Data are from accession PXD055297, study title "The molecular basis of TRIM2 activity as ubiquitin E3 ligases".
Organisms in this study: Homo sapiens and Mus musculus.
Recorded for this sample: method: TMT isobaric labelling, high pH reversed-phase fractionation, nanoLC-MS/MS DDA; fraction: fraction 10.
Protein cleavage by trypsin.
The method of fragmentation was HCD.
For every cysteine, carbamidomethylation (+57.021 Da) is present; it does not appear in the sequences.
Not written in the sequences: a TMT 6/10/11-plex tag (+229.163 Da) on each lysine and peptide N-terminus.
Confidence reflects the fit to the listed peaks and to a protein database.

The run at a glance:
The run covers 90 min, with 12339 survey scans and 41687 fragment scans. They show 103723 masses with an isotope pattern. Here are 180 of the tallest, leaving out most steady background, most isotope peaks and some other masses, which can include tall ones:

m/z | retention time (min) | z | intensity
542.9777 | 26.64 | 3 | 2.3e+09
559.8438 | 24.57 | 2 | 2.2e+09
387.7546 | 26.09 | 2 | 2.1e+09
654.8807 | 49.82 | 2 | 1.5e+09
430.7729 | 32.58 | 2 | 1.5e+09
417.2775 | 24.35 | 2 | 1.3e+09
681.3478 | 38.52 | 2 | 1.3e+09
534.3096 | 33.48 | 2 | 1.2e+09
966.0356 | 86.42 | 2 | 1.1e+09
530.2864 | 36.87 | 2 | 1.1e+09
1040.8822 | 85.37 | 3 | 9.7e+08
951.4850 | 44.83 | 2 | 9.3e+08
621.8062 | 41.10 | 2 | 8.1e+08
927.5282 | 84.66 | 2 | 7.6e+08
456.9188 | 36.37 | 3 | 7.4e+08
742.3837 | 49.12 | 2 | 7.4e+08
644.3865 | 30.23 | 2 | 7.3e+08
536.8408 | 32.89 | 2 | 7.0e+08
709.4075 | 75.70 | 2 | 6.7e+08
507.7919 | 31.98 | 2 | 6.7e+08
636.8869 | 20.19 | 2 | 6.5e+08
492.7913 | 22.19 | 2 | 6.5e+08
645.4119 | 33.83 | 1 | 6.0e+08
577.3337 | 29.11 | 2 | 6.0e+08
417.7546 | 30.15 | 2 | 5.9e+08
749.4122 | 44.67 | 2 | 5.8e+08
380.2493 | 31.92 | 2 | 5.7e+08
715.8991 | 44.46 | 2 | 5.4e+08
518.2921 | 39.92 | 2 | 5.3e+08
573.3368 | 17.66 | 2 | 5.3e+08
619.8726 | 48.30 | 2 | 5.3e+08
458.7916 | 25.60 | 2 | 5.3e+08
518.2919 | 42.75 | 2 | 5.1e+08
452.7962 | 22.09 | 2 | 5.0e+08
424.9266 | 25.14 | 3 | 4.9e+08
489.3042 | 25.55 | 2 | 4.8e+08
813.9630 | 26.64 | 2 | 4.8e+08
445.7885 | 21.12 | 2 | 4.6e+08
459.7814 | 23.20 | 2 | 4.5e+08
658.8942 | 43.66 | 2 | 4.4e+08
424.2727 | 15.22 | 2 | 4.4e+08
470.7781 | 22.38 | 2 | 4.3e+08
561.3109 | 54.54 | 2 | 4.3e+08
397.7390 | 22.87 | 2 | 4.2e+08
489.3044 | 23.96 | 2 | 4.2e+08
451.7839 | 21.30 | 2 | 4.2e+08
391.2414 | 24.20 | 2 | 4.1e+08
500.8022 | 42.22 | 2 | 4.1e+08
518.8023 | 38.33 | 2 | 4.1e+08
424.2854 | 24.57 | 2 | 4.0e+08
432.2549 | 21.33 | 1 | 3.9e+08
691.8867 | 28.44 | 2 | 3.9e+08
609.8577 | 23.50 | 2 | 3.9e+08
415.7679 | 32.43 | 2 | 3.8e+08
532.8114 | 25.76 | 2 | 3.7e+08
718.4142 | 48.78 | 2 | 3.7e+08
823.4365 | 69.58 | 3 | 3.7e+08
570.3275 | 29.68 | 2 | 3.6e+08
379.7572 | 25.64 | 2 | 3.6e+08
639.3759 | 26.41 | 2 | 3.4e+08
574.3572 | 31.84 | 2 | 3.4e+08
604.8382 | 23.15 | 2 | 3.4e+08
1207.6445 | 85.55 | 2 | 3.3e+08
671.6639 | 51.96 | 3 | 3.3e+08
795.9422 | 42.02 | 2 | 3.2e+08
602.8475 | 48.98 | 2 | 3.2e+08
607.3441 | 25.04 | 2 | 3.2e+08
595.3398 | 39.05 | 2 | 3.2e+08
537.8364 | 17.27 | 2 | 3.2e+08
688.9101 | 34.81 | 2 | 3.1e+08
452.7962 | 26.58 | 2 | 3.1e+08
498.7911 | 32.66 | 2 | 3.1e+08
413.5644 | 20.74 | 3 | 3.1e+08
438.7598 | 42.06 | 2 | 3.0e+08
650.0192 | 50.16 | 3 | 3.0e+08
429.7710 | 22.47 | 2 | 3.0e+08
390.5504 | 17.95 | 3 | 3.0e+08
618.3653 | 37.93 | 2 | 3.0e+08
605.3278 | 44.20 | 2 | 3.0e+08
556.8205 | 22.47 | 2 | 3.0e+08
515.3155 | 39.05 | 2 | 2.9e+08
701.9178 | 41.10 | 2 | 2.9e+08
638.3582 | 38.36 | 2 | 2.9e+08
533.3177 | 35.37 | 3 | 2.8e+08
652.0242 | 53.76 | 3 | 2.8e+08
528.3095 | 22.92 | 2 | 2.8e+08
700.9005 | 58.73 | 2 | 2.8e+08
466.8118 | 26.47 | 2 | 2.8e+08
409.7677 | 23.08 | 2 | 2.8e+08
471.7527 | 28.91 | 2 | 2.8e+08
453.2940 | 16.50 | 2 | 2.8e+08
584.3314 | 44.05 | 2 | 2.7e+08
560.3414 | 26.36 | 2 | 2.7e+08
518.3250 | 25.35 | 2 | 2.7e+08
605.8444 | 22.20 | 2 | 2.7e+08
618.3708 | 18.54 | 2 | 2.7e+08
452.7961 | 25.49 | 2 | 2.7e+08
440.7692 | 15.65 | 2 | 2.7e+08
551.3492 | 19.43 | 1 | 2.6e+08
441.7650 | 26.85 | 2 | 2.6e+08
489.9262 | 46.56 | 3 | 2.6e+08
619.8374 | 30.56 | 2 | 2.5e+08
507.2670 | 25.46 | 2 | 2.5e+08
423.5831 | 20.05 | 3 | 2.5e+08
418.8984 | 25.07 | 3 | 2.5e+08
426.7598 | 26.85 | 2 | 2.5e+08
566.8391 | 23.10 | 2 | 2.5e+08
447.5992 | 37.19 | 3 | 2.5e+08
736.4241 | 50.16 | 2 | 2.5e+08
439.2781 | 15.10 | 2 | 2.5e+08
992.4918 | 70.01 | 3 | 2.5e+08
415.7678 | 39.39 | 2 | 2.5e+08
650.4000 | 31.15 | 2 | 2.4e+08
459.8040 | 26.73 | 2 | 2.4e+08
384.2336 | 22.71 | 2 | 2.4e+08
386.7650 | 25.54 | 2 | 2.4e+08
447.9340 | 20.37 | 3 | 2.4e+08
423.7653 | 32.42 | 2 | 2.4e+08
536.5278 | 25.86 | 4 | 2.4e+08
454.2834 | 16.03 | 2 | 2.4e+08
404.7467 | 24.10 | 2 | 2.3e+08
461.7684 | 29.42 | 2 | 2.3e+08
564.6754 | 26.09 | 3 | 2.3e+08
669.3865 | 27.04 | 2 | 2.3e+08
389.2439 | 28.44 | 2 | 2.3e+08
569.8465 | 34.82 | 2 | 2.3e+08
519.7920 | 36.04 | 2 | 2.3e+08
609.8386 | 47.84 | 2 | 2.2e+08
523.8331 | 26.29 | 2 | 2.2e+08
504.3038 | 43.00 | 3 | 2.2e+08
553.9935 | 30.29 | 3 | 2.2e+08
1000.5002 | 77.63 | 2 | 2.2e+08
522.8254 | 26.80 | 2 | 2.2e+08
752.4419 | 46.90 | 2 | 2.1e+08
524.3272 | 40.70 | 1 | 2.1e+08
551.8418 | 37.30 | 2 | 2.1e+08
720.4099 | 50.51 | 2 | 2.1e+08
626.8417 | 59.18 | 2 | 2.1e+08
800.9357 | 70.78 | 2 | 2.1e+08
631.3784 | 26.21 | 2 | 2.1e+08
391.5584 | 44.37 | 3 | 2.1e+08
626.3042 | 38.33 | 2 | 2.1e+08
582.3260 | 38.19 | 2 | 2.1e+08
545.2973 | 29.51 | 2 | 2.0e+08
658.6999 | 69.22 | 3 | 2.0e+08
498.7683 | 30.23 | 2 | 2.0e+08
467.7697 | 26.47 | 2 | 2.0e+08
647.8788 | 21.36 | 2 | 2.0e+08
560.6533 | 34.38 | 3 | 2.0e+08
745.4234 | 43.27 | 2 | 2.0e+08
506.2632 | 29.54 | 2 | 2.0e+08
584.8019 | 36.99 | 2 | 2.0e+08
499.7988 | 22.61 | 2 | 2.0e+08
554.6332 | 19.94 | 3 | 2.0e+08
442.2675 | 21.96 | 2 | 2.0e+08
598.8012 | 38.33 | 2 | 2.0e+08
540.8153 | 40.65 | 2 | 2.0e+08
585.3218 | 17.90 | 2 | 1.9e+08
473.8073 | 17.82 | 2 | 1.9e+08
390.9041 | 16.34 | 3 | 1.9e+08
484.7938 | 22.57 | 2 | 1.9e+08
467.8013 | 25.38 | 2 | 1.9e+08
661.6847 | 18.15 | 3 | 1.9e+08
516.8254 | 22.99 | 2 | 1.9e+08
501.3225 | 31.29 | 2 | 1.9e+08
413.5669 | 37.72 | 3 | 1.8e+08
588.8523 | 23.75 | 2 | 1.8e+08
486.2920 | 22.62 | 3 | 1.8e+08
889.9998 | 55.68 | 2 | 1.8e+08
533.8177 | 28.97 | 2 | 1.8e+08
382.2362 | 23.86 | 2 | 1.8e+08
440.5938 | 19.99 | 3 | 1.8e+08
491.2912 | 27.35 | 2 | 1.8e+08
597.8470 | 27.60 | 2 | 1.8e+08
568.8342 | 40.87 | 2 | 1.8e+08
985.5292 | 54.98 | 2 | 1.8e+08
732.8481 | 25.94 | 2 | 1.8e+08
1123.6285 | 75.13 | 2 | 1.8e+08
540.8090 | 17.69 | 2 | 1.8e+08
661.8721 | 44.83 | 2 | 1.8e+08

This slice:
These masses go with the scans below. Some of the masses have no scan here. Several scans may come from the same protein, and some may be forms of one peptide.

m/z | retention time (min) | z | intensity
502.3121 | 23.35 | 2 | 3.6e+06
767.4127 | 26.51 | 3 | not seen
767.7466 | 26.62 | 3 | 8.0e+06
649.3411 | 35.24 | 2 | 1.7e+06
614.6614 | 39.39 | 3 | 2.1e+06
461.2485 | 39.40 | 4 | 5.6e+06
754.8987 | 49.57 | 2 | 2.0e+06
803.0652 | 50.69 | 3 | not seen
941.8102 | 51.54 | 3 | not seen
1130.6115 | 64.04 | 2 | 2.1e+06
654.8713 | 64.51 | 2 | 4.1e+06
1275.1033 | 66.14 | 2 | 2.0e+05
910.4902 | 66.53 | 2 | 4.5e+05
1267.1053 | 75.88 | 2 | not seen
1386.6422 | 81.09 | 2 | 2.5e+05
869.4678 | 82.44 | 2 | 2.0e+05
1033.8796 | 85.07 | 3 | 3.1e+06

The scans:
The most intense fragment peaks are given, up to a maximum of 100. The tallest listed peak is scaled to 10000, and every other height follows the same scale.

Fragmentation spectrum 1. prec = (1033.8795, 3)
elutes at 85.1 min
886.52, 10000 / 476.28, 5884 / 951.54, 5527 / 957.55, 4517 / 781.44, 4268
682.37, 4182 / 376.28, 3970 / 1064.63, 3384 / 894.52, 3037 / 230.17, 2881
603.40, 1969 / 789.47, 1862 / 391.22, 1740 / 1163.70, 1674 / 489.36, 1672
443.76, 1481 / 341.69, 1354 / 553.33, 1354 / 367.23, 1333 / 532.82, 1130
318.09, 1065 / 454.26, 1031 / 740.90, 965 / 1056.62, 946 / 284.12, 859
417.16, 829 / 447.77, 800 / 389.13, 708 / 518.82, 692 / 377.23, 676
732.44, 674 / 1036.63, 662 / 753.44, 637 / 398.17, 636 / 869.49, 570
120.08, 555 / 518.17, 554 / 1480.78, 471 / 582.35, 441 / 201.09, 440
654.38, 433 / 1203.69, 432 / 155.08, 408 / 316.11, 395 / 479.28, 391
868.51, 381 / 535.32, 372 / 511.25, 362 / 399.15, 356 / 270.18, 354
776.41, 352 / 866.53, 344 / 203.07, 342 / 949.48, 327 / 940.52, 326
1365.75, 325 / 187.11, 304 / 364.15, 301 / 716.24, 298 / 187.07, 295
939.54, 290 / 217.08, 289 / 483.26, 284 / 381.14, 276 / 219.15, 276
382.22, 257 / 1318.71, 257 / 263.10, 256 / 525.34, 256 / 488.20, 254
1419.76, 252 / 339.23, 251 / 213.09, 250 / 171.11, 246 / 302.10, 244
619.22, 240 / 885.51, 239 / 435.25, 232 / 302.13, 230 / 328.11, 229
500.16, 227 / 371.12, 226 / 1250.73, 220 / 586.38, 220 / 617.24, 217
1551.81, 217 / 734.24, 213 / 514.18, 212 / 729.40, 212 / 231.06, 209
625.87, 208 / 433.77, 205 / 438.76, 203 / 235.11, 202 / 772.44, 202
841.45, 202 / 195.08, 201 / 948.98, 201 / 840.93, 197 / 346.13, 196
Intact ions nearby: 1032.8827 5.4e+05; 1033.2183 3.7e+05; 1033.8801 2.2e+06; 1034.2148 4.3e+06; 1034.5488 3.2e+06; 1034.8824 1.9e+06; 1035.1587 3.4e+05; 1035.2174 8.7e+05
Ion assignments: 376.28 is y1 | 489.36 is y2 | 603.40 is y3 | 732.44 is y4 | 789.47 is y5 | 886.52 is y6 | 443.76 is y6++ | 957.55 is y7 | 479.28 is y7++ | 1056.62 is y8 | 1203.69 is y9 | 1318.71 is y10 | 1419.76 is y11 | 367.23 is b1 | 454.26 is b2 | 553.33 is b3 | 682.37 is b4 | 341.69 is b4++ | 781.44 is b5 | 391.22 is b5++ | 894.52 is b6 | 447.77 is b6++ | 951.54 is b7 | 476.28 is b7++ | 1064.63 is b8 | 532.82 is b8++ | 1163.70 is b9 | 582.35 is b9++ | 1250.73 is b10 | 625.87 is b10++ | 1365.75 is b11 | 1480.78 is b12 | 740.90 is b12++ | 1551.81 is b13 | 776.41 is b13++ | 840.93 is b14++ | 948.98 is b16++ | 586.38 is y3-NH3 | 772.44 is y5-NH3 | 868.51 is y6-H2O | 869.49 is y6-NH3 | 435.25 is y6-NH3++ | 939.54 is y7-H2O | 535.32 is b3-H2O | 382.22 is b5-H2O++ | 438.76 is b6-H2O++ | 339.23 is a1 | 525.34 is a3 | 654.38 is a4 | 753.44 is a5 | 866.53 is a6 | 1036.63 is a8 | 155.08 is internal PG | 171.11 is internal LG | 187.07 is internal DA | 187.11 is internal SV | 201.09 is internal AE | 203.07 is internal SD | 217.08 is internal TD | 231.06 is internal DD | 235.11 is internal DF-CO | 263.10 is internal DF | 270.18 is internal VLG | 284.12 is internal PGE | 302.10 is internal DDA | 302.13 is internal VSD | 316.11 is internal DAE | 318.09 is internal SDD | 328.11 is internal ETD-H2O | 346.13 is internal ETD | 364.15 is internal TDF | 389.13 is internal SDDA | 398.17 is internal PGEN | 417.16 is internal VSDD | 511.25 is internal PGENL | 120.08 is imm(F) | 230.17 is whole tag | 949.48 is b16++ isotope
Best candidate: HSVEVLGIVSDDAETDFVAPGENLK 0.99

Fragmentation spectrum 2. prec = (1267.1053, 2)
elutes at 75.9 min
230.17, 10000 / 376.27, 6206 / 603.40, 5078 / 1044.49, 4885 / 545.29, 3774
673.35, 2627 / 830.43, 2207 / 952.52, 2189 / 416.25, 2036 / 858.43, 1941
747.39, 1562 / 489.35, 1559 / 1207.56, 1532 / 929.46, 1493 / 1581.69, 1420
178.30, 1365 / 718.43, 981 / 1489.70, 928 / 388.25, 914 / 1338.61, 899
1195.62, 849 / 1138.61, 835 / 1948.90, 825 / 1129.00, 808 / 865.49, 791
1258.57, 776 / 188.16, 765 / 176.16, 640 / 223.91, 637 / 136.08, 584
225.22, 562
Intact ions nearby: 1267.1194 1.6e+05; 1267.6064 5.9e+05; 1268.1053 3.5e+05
Ion assignments: 376.27 is y1 | 489.35 is y2 | 603.40 is y3 | 718.43 is y4 | 865.49 is y5 | 952.52 is y6 | 1138.61 is y8 | 1195.62 is y9 | 1489.70 is y11 | 416.25 is b1 | 545.29 is b2 | 673.35 is b3 | 858.43 is b5 | 929.46 is b6 | 1044.49 is b7 | 1207.56 is b8 | 1338.61 is b9 | 1581.69 is b12 | 388.25 is a1 | 830.43 is a5 | 1258.57 is parent-NH3++ | 136.08 is imm(Y) | 230.17 is whole tag
Best candidate: WEQGQADYMGADSFDNIK 0.99

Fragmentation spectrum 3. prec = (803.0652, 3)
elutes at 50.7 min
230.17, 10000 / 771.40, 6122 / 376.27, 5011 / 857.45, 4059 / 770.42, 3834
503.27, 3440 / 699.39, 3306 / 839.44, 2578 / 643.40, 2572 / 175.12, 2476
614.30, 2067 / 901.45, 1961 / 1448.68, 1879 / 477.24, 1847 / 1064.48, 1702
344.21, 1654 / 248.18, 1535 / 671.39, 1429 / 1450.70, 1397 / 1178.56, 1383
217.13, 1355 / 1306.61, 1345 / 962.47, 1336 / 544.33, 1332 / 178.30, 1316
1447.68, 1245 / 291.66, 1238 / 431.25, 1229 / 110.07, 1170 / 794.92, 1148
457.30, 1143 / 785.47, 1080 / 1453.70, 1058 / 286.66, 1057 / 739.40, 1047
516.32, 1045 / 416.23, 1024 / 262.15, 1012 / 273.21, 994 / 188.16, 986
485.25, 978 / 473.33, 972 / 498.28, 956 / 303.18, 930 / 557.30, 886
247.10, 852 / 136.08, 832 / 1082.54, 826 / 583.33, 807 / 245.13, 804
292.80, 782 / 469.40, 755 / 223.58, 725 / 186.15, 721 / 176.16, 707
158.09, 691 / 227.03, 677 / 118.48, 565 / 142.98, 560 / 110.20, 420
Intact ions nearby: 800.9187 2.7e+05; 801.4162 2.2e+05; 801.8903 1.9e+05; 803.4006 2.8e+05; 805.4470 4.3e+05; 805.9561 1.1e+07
Ion assignments: 175.12 is y1 | 262.15 is y2 | 477.24 is y4 | 614.30 is y5 | 901.45 is y8 | 1178.56 is y10 | 1306.61 is y11 | 416.23 is b2 | 503.27 is b3 | 699.39 is b5 | 770.42 is b6 | 857.45 is b7 | 158.09 is y1-NH3 | 245.13 is y2-NH3 | 485.25 is b3-H2O | 839.44 is b7-H2O | 671.39 is a5 | 110.07 is imm(H) | 136.08 is imm(Y) | 230.17 is whole tag
Best candidate: GESPVASPFQNYSSIHSQSR 0.99

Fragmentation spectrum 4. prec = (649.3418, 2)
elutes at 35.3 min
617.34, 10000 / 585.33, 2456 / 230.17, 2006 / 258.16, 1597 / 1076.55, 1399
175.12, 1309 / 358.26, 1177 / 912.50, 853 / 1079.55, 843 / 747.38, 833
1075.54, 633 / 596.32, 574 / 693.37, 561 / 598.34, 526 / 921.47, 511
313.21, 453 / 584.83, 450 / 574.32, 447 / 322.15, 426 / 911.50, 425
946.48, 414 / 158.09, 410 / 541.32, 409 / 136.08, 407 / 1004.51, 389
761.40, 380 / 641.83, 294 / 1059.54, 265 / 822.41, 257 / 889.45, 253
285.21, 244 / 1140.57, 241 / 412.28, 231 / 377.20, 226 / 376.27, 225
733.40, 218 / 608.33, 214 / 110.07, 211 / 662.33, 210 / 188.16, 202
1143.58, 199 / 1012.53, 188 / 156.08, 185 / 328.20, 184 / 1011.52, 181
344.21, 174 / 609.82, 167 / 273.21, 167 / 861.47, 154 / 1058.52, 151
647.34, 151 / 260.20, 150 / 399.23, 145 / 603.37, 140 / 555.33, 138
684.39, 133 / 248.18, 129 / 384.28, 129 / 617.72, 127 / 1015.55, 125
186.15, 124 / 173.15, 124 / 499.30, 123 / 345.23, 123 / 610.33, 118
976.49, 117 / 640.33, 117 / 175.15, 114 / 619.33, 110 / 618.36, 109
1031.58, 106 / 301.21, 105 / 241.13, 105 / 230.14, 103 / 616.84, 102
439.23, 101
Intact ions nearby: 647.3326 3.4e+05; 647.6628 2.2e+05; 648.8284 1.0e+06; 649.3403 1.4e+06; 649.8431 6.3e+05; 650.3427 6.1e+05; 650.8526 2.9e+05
Ion assignments: 175.12 is y1 | 345.23 is y3 | 693.37 is y6 | 822.41 is y7 | 921.47 is y8 | 377.20 is b1 | 662.33 is b4 | 158.09 is y1-NH3 | 328.20 is y3-NH3 | 412.28 is b2-CH4SO | 541.32 is b3-CH4SO | 598.34 is b4-CH4SO | 761.40 is b5-CH4SO | 889.45 is b6-CH4SO | 946.48 is b7-CH4SO | 617.34 is parent-CH4SO++ | 640.33 is parent-H2O++ | 136.08 is imm(Y) | 230.17 is whole tag
Best candidate: M(+15.99)VEGYQGLR 0.90

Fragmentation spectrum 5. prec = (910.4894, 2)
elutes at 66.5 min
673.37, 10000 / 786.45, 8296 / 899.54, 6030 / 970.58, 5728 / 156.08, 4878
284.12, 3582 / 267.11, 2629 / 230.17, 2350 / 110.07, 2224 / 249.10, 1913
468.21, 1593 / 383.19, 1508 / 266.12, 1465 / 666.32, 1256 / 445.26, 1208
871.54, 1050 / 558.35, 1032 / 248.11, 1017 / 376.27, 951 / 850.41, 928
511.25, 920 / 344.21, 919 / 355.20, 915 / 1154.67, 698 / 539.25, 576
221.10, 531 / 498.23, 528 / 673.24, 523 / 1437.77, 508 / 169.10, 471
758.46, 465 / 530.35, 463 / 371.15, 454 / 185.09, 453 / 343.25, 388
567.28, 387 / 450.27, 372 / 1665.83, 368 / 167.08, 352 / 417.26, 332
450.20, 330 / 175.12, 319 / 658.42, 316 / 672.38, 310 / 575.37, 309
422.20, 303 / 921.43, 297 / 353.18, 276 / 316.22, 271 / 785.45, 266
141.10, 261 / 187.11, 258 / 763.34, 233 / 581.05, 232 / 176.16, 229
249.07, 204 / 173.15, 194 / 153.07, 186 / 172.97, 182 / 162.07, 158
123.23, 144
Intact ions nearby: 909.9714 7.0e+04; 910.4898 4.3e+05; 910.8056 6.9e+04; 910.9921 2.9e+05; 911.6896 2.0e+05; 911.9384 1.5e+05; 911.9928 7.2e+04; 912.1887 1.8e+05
Ion assignments: 156.08 is y1 | 498.23 is y4 | 666.32 is y6 | 850.41 is y8 | 921.43 is y9 | 344.21 is b1 | 445.26 is b2 | 558.35 is b3 | 673.37 is b4 | 786.45 is b5 | 899.54 is b6 | 970.58 is b7 | 1154.67 is b9 | 1437.77 is b12 | 266.12 is y2-H2O | 267.11 is y2-NH3 | 316.22 is a1 | 417.26 is a2 | 530.35 is a3 | 758.46 is a5 | 871.54 is a6 | 141.10 is internal AP-CO | 167.08 is internal PS-H2O | 169.10 is internal AP | 185.09 is internal PS | 284.12 is internal PAD | 353.18 is internal APSP | 371.15 is internal SPAD | 383.19 is internal PADV | 468.21 is internal PSPAD | 511.25 is internal PADVQ | 110.07 is imm(H) | 230.17 is whole tag
Best candidate: NTLDLIAPSPADVQH 0.99

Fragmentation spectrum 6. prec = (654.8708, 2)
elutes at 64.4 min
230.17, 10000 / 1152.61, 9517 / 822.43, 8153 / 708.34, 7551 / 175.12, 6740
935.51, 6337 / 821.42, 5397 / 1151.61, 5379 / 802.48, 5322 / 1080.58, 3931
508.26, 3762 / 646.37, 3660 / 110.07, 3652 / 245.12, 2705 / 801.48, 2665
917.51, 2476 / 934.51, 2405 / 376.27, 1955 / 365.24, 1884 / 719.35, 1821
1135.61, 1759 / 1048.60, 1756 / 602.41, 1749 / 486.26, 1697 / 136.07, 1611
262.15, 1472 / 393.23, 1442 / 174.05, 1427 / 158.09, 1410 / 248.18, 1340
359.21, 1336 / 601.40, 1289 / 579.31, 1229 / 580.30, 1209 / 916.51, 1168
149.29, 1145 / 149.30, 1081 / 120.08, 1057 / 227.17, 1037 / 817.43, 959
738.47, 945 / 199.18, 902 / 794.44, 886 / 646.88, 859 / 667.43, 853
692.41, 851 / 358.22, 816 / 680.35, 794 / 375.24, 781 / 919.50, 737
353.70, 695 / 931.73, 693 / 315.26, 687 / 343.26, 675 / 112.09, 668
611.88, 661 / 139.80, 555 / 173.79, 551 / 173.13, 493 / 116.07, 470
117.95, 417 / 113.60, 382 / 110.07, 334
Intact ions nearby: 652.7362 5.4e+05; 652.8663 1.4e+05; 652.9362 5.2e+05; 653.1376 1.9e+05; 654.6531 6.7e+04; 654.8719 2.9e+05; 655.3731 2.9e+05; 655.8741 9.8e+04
Ion assignments: 175.12 is y1 | 262.15 is y2 | 375.24 is y3 | 601.40 is y5 | 801.48 is y7 | 916.51 is y8 | 393.23 is b1 | 508.26 is b2 | 708.34 is b4 | 821.42 is b5 | 934.51 is b6 | 158.09 is y1-NH3 | 245.12 is y2-NH3 | 365.24 is a1 | 680.35 is a4 | 112.09 is imm(R-NH3) | 136.07 is imm(Y) | 230.17 is whole tag
Best candidate: YDAEILLSR 0.99

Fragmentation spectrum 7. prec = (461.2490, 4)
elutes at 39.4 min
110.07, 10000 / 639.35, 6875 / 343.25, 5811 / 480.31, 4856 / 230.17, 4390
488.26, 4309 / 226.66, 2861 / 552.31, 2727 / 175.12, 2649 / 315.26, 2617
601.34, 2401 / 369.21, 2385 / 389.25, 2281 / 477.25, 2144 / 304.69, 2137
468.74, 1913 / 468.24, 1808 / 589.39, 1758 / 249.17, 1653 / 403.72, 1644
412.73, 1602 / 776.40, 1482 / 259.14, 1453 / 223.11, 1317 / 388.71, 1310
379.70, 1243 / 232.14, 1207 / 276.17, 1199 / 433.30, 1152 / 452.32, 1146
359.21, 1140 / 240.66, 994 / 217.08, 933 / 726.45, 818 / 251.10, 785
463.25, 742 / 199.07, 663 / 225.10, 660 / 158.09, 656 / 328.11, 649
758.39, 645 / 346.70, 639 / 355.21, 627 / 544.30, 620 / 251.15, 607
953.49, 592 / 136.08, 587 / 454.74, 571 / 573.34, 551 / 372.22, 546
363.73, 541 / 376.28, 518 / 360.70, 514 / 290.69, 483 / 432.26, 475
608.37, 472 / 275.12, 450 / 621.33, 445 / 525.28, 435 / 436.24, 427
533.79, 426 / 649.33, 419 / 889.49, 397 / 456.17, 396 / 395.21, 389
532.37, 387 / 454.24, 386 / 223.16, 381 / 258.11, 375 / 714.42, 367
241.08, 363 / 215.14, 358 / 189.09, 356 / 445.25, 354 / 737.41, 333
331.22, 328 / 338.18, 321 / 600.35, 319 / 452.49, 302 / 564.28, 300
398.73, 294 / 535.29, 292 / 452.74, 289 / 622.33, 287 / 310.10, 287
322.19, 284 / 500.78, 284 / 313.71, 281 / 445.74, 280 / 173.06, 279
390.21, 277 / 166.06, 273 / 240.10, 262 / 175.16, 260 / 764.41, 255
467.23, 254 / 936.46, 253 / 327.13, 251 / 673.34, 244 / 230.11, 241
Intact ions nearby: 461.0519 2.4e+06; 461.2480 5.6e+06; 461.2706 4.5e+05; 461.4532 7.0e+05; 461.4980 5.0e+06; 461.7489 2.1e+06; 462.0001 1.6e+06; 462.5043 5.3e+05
Ion assignments: 175.12 is y1 | 276.17 is y2 | 389.25 is y3 | 552.31 is y4 | 639.35 is y5 | 776.40 is y6 | 388.71 is y6++ | 889.49 is y7 | 445.25 is y7++ | 343.25 is b1 | 480.31 is b2 | 240.66 is b2++ | 608.37 is b3 | 304.69 is b3++ | 737.41 is b4 | 369.21 is b4++ | 412.73 is b5++ | 953.49 is b6 | 477.25 is b6++ | 533.79 is b7++ | 158.09 is y1-NH3 | 259.14 is y2-NH3 | 372.22 is y3-NH3 | 535.29 is y4-NH3 | 621.33 is y5-H2O | 758.39 is y6-H2O | 379.70 is y6-H2O++ | 436.24 is y7-H2O++ | 360.70 is b4-NH3++ | 403.72 is b5-H2O++ | 936.46 is b6-NH3 | 468.24 is b6-H2O++ | 468.74 is b6-NH3++ | 525.28 is b7-NH3++ | 315.26 is a1 | 452.32 is a2 | 189.09 is internal ES-CO | 199.07 is internal ES-H2O | 215.14 is internal LT | 217.08 is internal ES | 223.11 is internal SY-CO | 223.16 is internal LH-CO | 225.10 is internal HS | 251.10 is internal SY | 251.15 is internal LH | 338.18 is internal LHS | 467.23 is internal SELH | 110.07 is imm(H) | 136.08 is imm(Y) | 230.17 is whole tag
Best candidate: IHQESELHSYLTR 0.99

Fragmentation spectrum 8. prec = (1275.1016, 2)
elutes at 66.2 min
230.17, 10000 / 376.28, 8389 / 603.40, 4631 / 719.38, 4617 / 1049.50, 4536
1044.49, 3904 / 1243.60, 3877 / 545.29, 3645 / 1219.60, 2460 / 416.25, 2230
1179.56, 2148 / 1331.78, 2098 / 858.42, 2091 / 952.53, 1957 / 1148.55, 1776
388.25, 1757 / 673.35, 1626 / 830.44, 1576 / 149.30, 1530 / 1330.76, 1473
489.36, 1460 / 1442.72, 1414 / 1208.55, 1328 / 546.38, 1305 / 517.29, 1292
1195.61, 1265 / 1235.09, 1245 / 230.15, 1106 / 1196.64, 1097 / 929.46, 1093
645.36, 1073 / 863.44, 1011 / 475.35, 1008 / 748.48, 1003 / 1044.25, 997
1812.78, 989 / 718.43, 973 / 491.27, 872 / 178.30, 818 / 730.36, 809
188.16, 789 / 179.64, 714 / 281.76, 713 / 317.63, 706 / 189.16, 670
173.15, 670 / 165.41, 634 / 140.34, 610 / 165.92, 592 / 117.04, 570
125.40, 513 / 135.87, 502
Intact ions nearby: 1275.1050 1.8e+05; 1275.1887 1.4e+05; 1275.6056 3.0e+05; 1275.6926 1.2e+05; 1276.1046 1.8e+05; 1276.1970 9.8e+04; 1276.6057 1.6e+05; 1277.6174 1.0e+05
Relative to scan 2, this peptide measures about 15.99 Da heavier. Recurring here: scan 2's b6, b7, y1, y2, y3, y4, y6 and y9.
Ion assignments: 376.28 is y1 | 489.36 is y2 | 603.40 is y3 | 718.43 is y4 | 952.53 is y6 | 1195.61 is y9 | 416.25 is b1 | 545.29 is b2 | 673.35 is b3 | 858.42 is b5 | 929.46 is b6 | 1044.49 is b7 | 388.25 is a1 | 517.29 is a2 | 645.36 is a3 | 830.44 is a5 | 230.17 is whole tag
Best candidate: WEQGQADYM(+15.99)GADSFDNIK 0.99
Another precursor seems to contribute: SSSLDSGADVAPVTLGDTTAVK, charge 2, m/z 1275.19; its peaks: 546.38 is y3 | 719.38 is b5 | 1049.50 is b9 | 1219.60 is b11

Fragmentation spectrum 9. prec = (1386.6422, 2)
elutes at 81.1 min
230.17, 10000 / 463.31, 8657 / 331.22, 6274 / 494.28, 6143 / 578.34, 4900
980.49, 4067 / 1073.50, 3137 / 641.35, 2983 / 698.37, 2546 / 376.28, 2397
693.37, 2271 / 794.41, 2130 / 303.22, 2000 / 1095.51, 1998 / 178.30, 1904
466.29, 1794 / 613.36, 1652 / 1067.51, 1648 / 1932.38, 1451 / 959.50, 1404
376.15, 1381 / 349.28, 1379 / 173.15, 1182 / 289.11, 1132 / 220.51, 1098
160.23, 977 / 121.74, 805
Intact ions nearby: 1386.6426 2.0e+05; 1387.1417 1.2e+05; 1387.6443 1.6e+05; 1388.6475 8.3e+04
Ion assignments: 376.28 is y1 | 463.31 is y2 | 578.34 is y3 | 693.37 is y4 | 794.41 is y5 | 980.49 is y6 | 1095.51 is y7 | 331.22 is b1 | 494.28 is b2 | 641.35 is b3 | 698.37 is b4 | 1073.50 is b7 | 303.22 is a1 | 466.29 is a2 | 613.36 is a3 | 376.15 is internal PYD | 230.17 is whole tag
Best candidate: TYFGPYDETTCIDWTDDSK 0.99

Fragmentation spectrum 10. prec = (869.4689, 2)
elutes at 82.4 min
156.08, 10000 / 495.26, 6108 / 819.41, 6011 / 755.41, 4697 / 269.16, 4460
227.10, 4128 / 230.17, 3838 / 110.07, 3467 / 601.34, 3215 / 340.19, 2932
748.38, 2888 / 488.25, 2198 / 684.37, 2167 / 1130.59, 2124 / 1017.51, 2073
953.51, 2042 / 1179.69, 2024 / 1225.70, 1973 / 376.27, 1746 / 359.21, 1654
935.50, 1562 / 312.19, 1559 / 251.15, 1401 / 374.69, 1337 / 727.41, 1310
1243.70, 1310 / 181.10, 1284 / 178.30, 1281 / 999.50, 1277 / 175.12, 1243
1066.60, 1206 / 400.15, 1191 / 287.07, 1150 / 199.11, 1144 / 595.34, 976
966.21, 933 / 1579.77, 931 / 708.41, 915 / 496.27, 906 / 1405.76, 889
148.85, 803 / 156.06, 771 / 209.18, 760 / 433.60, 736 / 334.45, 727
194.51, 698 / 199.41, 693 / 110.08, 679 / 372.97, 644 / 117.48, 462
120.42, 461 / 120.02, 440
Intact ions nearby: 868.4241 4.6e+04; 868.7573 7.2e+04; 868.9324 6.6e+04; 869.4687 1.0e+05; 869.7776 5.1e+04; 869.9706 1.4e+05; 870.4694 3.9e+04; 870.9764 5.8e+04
Ion assignments: 156.08 is y1 | 269.16 is y2 | 495.26 is y4 | 359.21 is b1 | 488.25 is b2 | 601.34 is b3 | 748.38 is b4 | 819.41 is b5 | 1017.51 is b7 | 1130.59 is b8 | 251.15 is y2-H2O | 684.37 is b4-CH4SO | 755.41 is b5-CH4SO | 953.51 is b7-CH4SO | 999.50 is b7-H2O | 1066.60 is b8-CH4SO | 181.10 is internal PT-H2O | 199.11 is internal PT | 227.10 is internal PE | 312.19 is internal PTL | 340.19 is internal LPE | 110.07 is imm(H) | 230.17 is whole tag
Best candidate: EELM(+15.99)APTLLPELH 0.99

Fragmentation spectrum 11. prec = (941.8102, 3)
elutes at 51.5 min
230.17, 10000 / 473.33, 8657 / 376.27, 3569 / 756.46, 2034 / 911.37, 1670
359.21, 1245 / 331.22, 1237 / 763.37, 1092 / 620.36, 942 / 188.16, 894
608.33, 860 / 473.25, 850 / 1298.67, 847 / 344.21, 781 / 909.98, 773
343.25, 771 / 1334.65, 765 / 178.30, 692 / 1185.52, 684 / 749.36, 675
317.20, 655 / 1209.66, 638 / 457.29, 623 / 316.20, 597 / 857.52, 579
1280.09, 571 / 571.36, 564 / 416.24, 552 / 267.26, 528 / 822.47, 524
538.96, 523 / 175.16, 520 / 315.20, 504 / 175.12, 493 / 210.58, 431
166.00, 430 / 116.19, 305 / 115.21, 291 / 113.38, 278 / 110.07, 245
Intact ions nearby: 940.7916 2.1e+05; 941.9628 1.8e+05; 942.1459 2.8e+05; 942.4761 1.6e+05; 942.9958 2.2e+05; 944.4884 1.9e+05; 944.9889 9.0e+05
Ion assignments: 376.27 is y1 | 473.33 is y2 | 756.46 is y4 | 359.21 is b1 | 416.24 is b2 | 473.25 is b3 | 911.37 is b6 | 763.37 is b9++ | 331.22 is a1 | 230.17 is whole tag
Best candidate: EGGYCDQEKPASEGTPWPK 0.99

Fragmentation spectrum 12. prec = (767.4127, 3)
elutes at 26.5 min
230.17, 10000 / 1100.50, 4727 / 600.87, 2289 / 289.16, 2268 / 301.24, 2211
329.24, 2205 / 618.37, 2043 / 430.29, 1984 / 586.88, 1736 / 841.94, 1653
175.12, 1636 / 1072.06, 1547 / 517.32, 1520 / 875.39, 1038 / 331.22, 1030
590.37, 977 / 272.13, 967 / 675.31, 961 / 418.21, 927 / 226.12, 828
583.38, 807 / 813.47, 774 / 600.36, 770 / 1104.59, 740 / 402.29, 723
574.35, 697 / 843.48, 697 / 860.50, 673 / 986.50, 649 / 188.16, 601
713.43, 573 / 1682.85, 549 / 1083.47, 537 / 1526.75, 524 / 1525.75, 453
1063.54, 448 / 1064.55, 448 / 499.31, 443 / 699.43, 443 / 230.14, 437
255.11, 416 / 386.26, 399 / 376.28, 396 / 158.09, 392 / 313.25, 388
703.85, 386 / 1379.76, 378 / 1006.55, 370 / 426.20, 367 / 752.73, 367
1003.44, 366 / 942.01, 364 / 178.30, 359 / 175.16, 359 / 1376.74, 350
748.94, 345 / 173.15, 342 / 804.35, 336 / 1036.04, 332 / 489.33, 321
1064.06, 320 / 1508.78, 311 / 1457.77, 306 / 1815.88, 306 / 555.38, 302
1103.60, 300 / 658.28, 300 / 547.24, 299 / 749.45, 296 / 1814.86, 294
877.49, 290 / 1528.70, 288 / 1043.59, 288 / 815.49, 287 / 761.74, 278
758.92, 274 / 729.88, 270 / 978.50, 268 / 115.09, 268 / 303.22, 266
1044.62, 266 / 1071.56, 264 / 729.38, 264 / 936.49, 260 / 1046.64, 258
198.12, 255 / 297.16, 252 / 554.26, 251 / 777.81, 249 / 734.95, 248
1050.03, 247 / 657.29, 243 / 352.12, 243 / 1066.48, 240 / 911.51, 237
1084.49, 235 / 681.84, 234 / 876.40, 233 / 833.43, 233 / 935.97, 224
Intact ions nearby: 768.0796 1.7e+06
Ion assignments: 175.12 is y1 | 289.16 is y2 | 418.21 is y3 | 547.24 is y4 | 675.31 is y5 | 804.35 is y6 | 875.39 is y7 | 1003.44 is y8 | 1100.50 is y9 | 1457.77 is y10 | 729.38 is y10++ | 1682.85 is y12 | 841.94 is y12++ | 935.97 is y14++ | 986.50 is y15++ | 329.24 is b1 | 430.29 is b2 | 517.32 is b3 | 618.37 is b4 | 843.48 is b6 | 600.87 is b7++ | 713.43 is b9++ | 748.94 is b10++ | 813.47 is b11++ | 877.49 is b12++ | 942.01 is b13++ | 1006.55 is b14++ | 158.09 is y1-NH3 | 272.13 is y2-NH3 | 657.29 is y5-H2O | 658.28 is y5-NH3 | 1083.47 is y9-NH3 | 833.43 is y12-NH3++ | 499.31 is b3-H2O | 600.36 is b4-H2O | 301.24 is a1 | 402.29 is a2 | 489.33 is a3 | 590.37 is a4 | 815.49 is a6 | 761.74 is parent-NH3+++ | 198.12 is internal PQ-CO | 226.12 is internal PQ | 297.16 is internal PQA | 426.20 is internal PQAE | 554.26 is internal PQAEQ | 583.38 is internal PQK | 230.17 is whole tag | 729.88 is y10++ isotope
Best candidate: VTSTPQKPQAEQEENR 0.99

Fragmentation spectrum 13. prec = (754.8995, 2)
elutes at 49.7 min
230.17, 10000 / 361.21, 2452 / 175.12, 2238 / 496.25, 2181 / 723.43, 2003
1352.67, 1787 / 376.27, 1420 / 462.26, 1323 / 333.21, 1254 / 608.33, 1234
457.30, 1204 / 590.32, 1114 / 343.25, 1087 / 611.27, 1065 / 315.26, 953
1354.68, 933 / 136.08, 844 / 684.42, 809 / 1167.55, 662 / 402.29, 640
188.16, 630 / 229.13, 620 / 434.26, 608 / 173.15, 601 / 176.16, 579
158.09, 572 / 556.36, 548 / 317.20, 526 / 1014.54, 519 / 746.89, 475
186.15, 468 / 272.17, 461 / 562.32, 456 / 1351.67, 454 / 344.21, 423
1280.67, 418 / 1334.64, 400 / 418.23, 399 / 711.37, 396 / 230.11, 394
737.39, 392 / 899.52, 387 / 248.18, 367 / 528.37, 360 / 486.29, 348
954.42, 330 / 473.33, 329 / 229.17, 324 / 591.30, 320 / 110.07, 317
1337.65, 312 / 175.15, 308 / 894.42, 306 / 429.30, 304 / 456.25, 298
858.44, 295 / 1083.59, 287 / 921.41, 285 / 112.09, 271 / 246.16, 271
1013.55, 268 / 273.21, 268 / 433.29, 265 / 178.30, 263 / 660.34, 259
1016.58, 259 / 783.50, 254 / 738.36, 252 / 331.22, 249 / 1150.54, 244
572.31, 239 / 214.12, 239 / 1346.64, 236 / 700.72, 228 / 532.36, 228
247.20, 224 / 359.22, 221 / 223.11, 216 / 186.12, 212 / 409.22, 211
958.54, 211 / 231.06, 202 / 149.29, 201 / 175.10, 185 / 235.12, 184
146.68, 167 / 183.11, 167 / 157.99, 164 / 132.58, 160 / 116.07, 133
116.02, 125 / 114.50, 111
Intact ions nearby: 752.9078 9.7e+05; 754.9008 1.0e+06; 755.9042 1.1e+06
Ion assignments: 175.12 is y1 | 246.16 is y2 | 409.22 is y3 | 496.25 is y4 | 611.27 is y5 | 343.25 is b1 | 457.30 is b2 | 556.36 is b3 | 684.42 is b4 | 1013.55 is b7 | 158.09 is y1-NH3 | 229.13 is y2-NH3 | 315.26 is a1 | 429.30 is a2 | 528.37 is a3 | 112.09 is imm(R-NH3) | 136.08 is imm(Y) | 230.17 is whole tag
Best candidate: LNVQVDDSYAR 0.99

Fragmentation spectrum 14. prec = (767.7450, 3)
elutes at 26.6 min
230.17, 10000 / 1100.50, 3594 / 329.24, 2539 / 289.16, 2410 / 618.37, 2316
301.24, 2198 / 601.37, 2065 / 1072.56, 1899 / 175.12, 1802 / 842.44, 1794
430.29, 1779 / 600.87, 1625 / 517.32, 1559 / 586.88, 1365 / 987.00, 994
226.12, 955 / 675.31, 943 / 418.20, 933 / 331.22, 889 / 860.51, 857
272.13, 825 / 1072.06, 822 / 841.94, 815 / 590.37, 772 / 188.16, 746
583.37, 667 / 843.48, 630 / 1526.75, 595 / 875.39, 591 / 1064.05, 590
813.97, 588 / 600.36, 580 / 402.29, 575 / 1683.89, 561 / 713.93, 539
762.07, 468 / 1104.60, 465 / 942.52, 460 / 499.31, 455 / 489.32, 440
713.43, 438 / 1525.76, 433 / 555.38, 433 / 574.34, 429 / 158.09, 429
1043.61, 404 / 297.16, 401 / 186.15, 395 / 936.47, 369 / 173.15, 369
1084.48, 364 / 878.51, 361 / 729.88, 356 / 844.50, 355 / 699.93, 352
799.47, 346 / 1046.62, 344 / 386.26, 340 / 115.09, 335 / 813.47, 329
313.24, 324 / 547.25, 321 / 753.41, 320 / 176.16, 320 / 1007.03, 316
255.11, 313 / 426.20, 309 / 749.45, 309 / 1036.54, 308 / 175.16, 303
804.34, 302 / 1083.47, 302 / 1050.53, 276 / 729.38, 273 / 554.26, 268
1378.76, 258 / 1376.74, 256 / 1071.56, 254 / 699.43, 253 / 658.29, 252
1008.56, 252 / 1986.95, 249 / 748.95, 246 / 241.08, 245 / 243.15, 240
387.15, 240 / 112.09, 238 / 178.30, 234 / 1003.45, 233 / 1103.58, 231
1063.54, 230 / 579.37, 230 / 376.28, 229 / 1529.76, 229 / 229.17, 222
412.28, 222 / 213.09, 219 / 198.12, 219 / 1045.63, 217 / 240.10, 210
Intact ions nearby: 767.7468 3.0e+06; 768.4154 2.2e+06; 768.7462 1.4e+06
Ion assignments: 175.12 is y1 | 289.16 is y2 | 418.20 is y3 | 547.25 is y4 | 675.31 is y5 | 875.39 is y7 | 1003.45 is y8 | 1100.50 is y9 | 729.38 is y10++ | 841.94 is y12++ | 329.24 is b1 | 430.29 is b2 | 517.32 is b3 | 618.37 is b4 | 843.48 is b6 | 600.87 is b7++ | 713.43 is b9++ | 748.95 is b10++ | 813.47 is b11++ | 158.09 is y1-NH3 | 272.13 is y2-NH3 | 1083.47 is y9-NH3 | 412.28 is b2-H2O | 499.31 is b3-H2O | 600.36 is b4-H2O | 301.24 is a1 | 402.29 is a2 | 489.32 is a3 | 590.37 is a4 | 198.12 is internal PQ-CO | 226.12 is internal PQ | 297.16 is internal PQA | 387.15 is internal EQE | 426.20 is internal PQAE | 554.26 is internal PQAEQ | 583.37 is internal PQK | 112.09 is imm(R-NH3) | 230.17 is whole tag | 601.37 is b7++ isotope | 713.93 is b9++ isotope | 729.88 is y10++ isotope | 749.45 is b10++ isotope | 813.97 is b11++ isotope | 842.44 is y12++ isotope | 1084.48 is y9-NH3 isotope
Best candidate: VTSTPQKPQAEQEENR as its M+1 isotope 0.90

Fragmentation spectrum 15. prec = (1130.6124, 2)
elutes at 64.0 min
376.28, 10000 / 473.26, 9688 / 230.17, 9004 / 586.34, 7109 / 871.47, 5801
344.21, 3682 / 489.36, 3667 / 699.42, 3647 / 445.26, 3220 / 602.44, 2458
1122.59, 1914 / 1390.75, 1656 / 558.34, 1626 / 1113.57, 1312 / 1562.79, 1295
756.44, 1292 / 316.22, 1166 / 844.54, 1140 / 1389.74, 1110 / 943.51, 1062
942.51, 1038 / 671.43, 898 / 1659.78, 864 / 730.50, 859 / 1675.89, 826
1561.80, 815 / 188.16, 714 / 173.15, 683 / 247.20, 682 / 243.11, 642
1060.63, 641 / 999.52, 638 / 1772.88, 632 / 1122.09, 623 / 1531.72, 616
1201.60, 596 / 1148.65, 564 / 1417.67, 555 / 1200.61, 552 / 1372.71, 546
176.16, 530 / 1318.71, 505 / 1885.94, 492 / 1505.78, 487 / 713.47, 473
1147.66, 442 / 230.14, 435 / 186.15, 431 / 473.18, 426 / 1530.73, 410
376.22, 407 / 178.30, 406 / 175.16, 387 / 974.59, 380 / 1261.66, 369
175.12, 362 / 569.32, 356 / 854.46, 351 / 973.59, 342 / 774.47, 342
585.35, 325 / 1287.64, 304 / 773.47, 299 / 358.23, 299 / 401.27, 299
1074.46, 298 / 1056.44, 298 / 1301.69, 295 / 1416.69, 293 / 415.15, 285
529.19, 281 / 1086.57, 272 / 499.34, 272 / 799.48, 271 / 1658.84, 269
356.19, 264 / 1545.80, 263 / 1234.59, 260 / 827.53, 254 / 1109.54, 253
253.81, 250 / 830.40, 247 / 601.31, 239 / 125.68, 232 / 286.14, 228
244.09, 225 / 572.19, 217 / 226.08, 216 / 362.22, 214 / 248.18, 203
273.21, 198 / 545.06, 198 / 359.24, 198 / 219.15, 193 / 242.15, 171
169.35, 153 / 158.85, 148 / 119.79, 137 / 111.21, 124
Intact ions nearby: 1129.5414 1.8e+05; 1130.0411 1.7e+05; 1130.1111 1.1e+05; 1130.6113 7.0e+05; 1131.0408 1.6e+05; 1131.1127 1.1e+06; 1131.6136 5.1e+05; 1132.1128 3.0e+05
Ion assignments: 376.28 is y1 | 489.36 is y2 | 602.44 is y3 | 730.50 is y4 | 844.54 is y5 | 973.59 is y6 | 1060.63 is y7 | 1147.66 is y8 | 1318.71 is y10 | 1389.74 is y11 | 1561.80 is y13 | 344.21 is b1 | 473.26 is b2 | 586.34 is b3 | 699.42 is b4 | 756.44 is b5 | 871.47 is b6 | 942.51 is b7 | 999.52 is b8 | 1113.57 is b9 | 1200.61 is b10 | 1287.64 is b11 | 1530.73 is b13 | 713.47 is y4-NH3 | 1301.69 is y10-NH3 | 316.22 is a1 | 445.26 is a2 | 558.34 is a3 | 671.43 is a4 | 1122.09 is parent-NH3++ | 226.08 is internal EN-H2O | 242.15 is internal QL | 243.11 is internal NQ | 244.09 is internal EN | 286.14 is internal LGD | 356.19 is internal NQL | 230.17 is whole tag | 943.51 is b7 isotope | 974.59 is y6 isotope | 1148.65 is y8 isotope | 1201.60 is b10 isotope | 1390.75 is y11 isotope | 1562.79 is y13 isotope
Best candidate: NELLGDAGNSSENQLIK 0.99

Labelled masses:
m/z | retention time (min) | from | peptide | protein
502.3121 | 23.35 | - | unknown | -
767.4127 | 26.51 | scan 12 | VTSTPQKPQAEQEENR | Anapc1
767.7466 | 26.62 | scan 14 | VTSTPQKPQAEQEENR as its M+1 isotope | Anapc1
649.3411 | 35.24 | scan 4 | M(+15.99)VEGYQGLR | Plec
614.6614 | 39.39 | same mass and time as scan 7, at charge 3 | IHQESELHSYLTR | Stub1
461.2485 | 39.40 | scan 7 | IHQESELHSYLTR | Stub1
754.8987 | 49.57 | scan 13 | LNVQVDDSYAR | Plcd1
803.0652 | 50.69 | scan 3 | GESPVASPFQNYSSIHSQSR | Anapc1
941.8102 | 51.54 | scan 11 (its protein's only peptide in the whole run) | EGGYCDQEKPASEGTPWPK | Hexim2 (rests on one peptide)
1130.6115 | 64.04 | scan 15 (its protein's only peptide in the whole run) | NELLGDAGNSSENQLIK | Vti1a (rests on one peptide)
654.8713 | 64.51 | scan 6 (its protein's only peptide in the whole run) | YDAEILLSR | Clcc1 (rests on one peptide)
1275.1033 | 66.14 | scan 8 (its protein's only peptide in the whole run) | WEQGQADYM(+15.99)GADSFDNIK | Gyg1 (rests on one peptide)
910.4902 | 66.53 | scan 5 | NTLDLIAPSPADVQH | Plcd1
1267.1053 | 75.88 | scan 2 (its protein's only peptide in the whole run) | WEQGQADYMGADSFDNIK | Gyg1 (rests on one peptide)
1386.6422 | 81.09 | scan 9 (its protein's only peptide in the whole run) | TYFGPYDETTCIDWTDDSK | Pwp2 (rests on one peptide)
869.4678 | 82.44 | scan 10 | EELM(+15.99)APTLLPELH | Anapc1
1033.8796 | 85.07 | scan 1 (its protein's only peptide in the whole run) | HSVEVLGIVSDDAETDFVAPGENLK | Gspt2 (rests on one peptide)

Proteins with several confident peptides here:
- Scans 3, 10, 12 and 14: 3 peptides of Anaphase-promoting complex subunit 1 (Anapc1, P53995). These scans cover residues 311-330, 899-914 and 1649-1661 of its 1944 residues.
- Scans 5 and 13: 2 peptides of 1-phosphatidylinositol 4,5-bisphosphate phosphodiesterase delta-1 (Plcd1, Q8R3B1). These scans cover residues 106-120 and 172-182 of its 756 residues.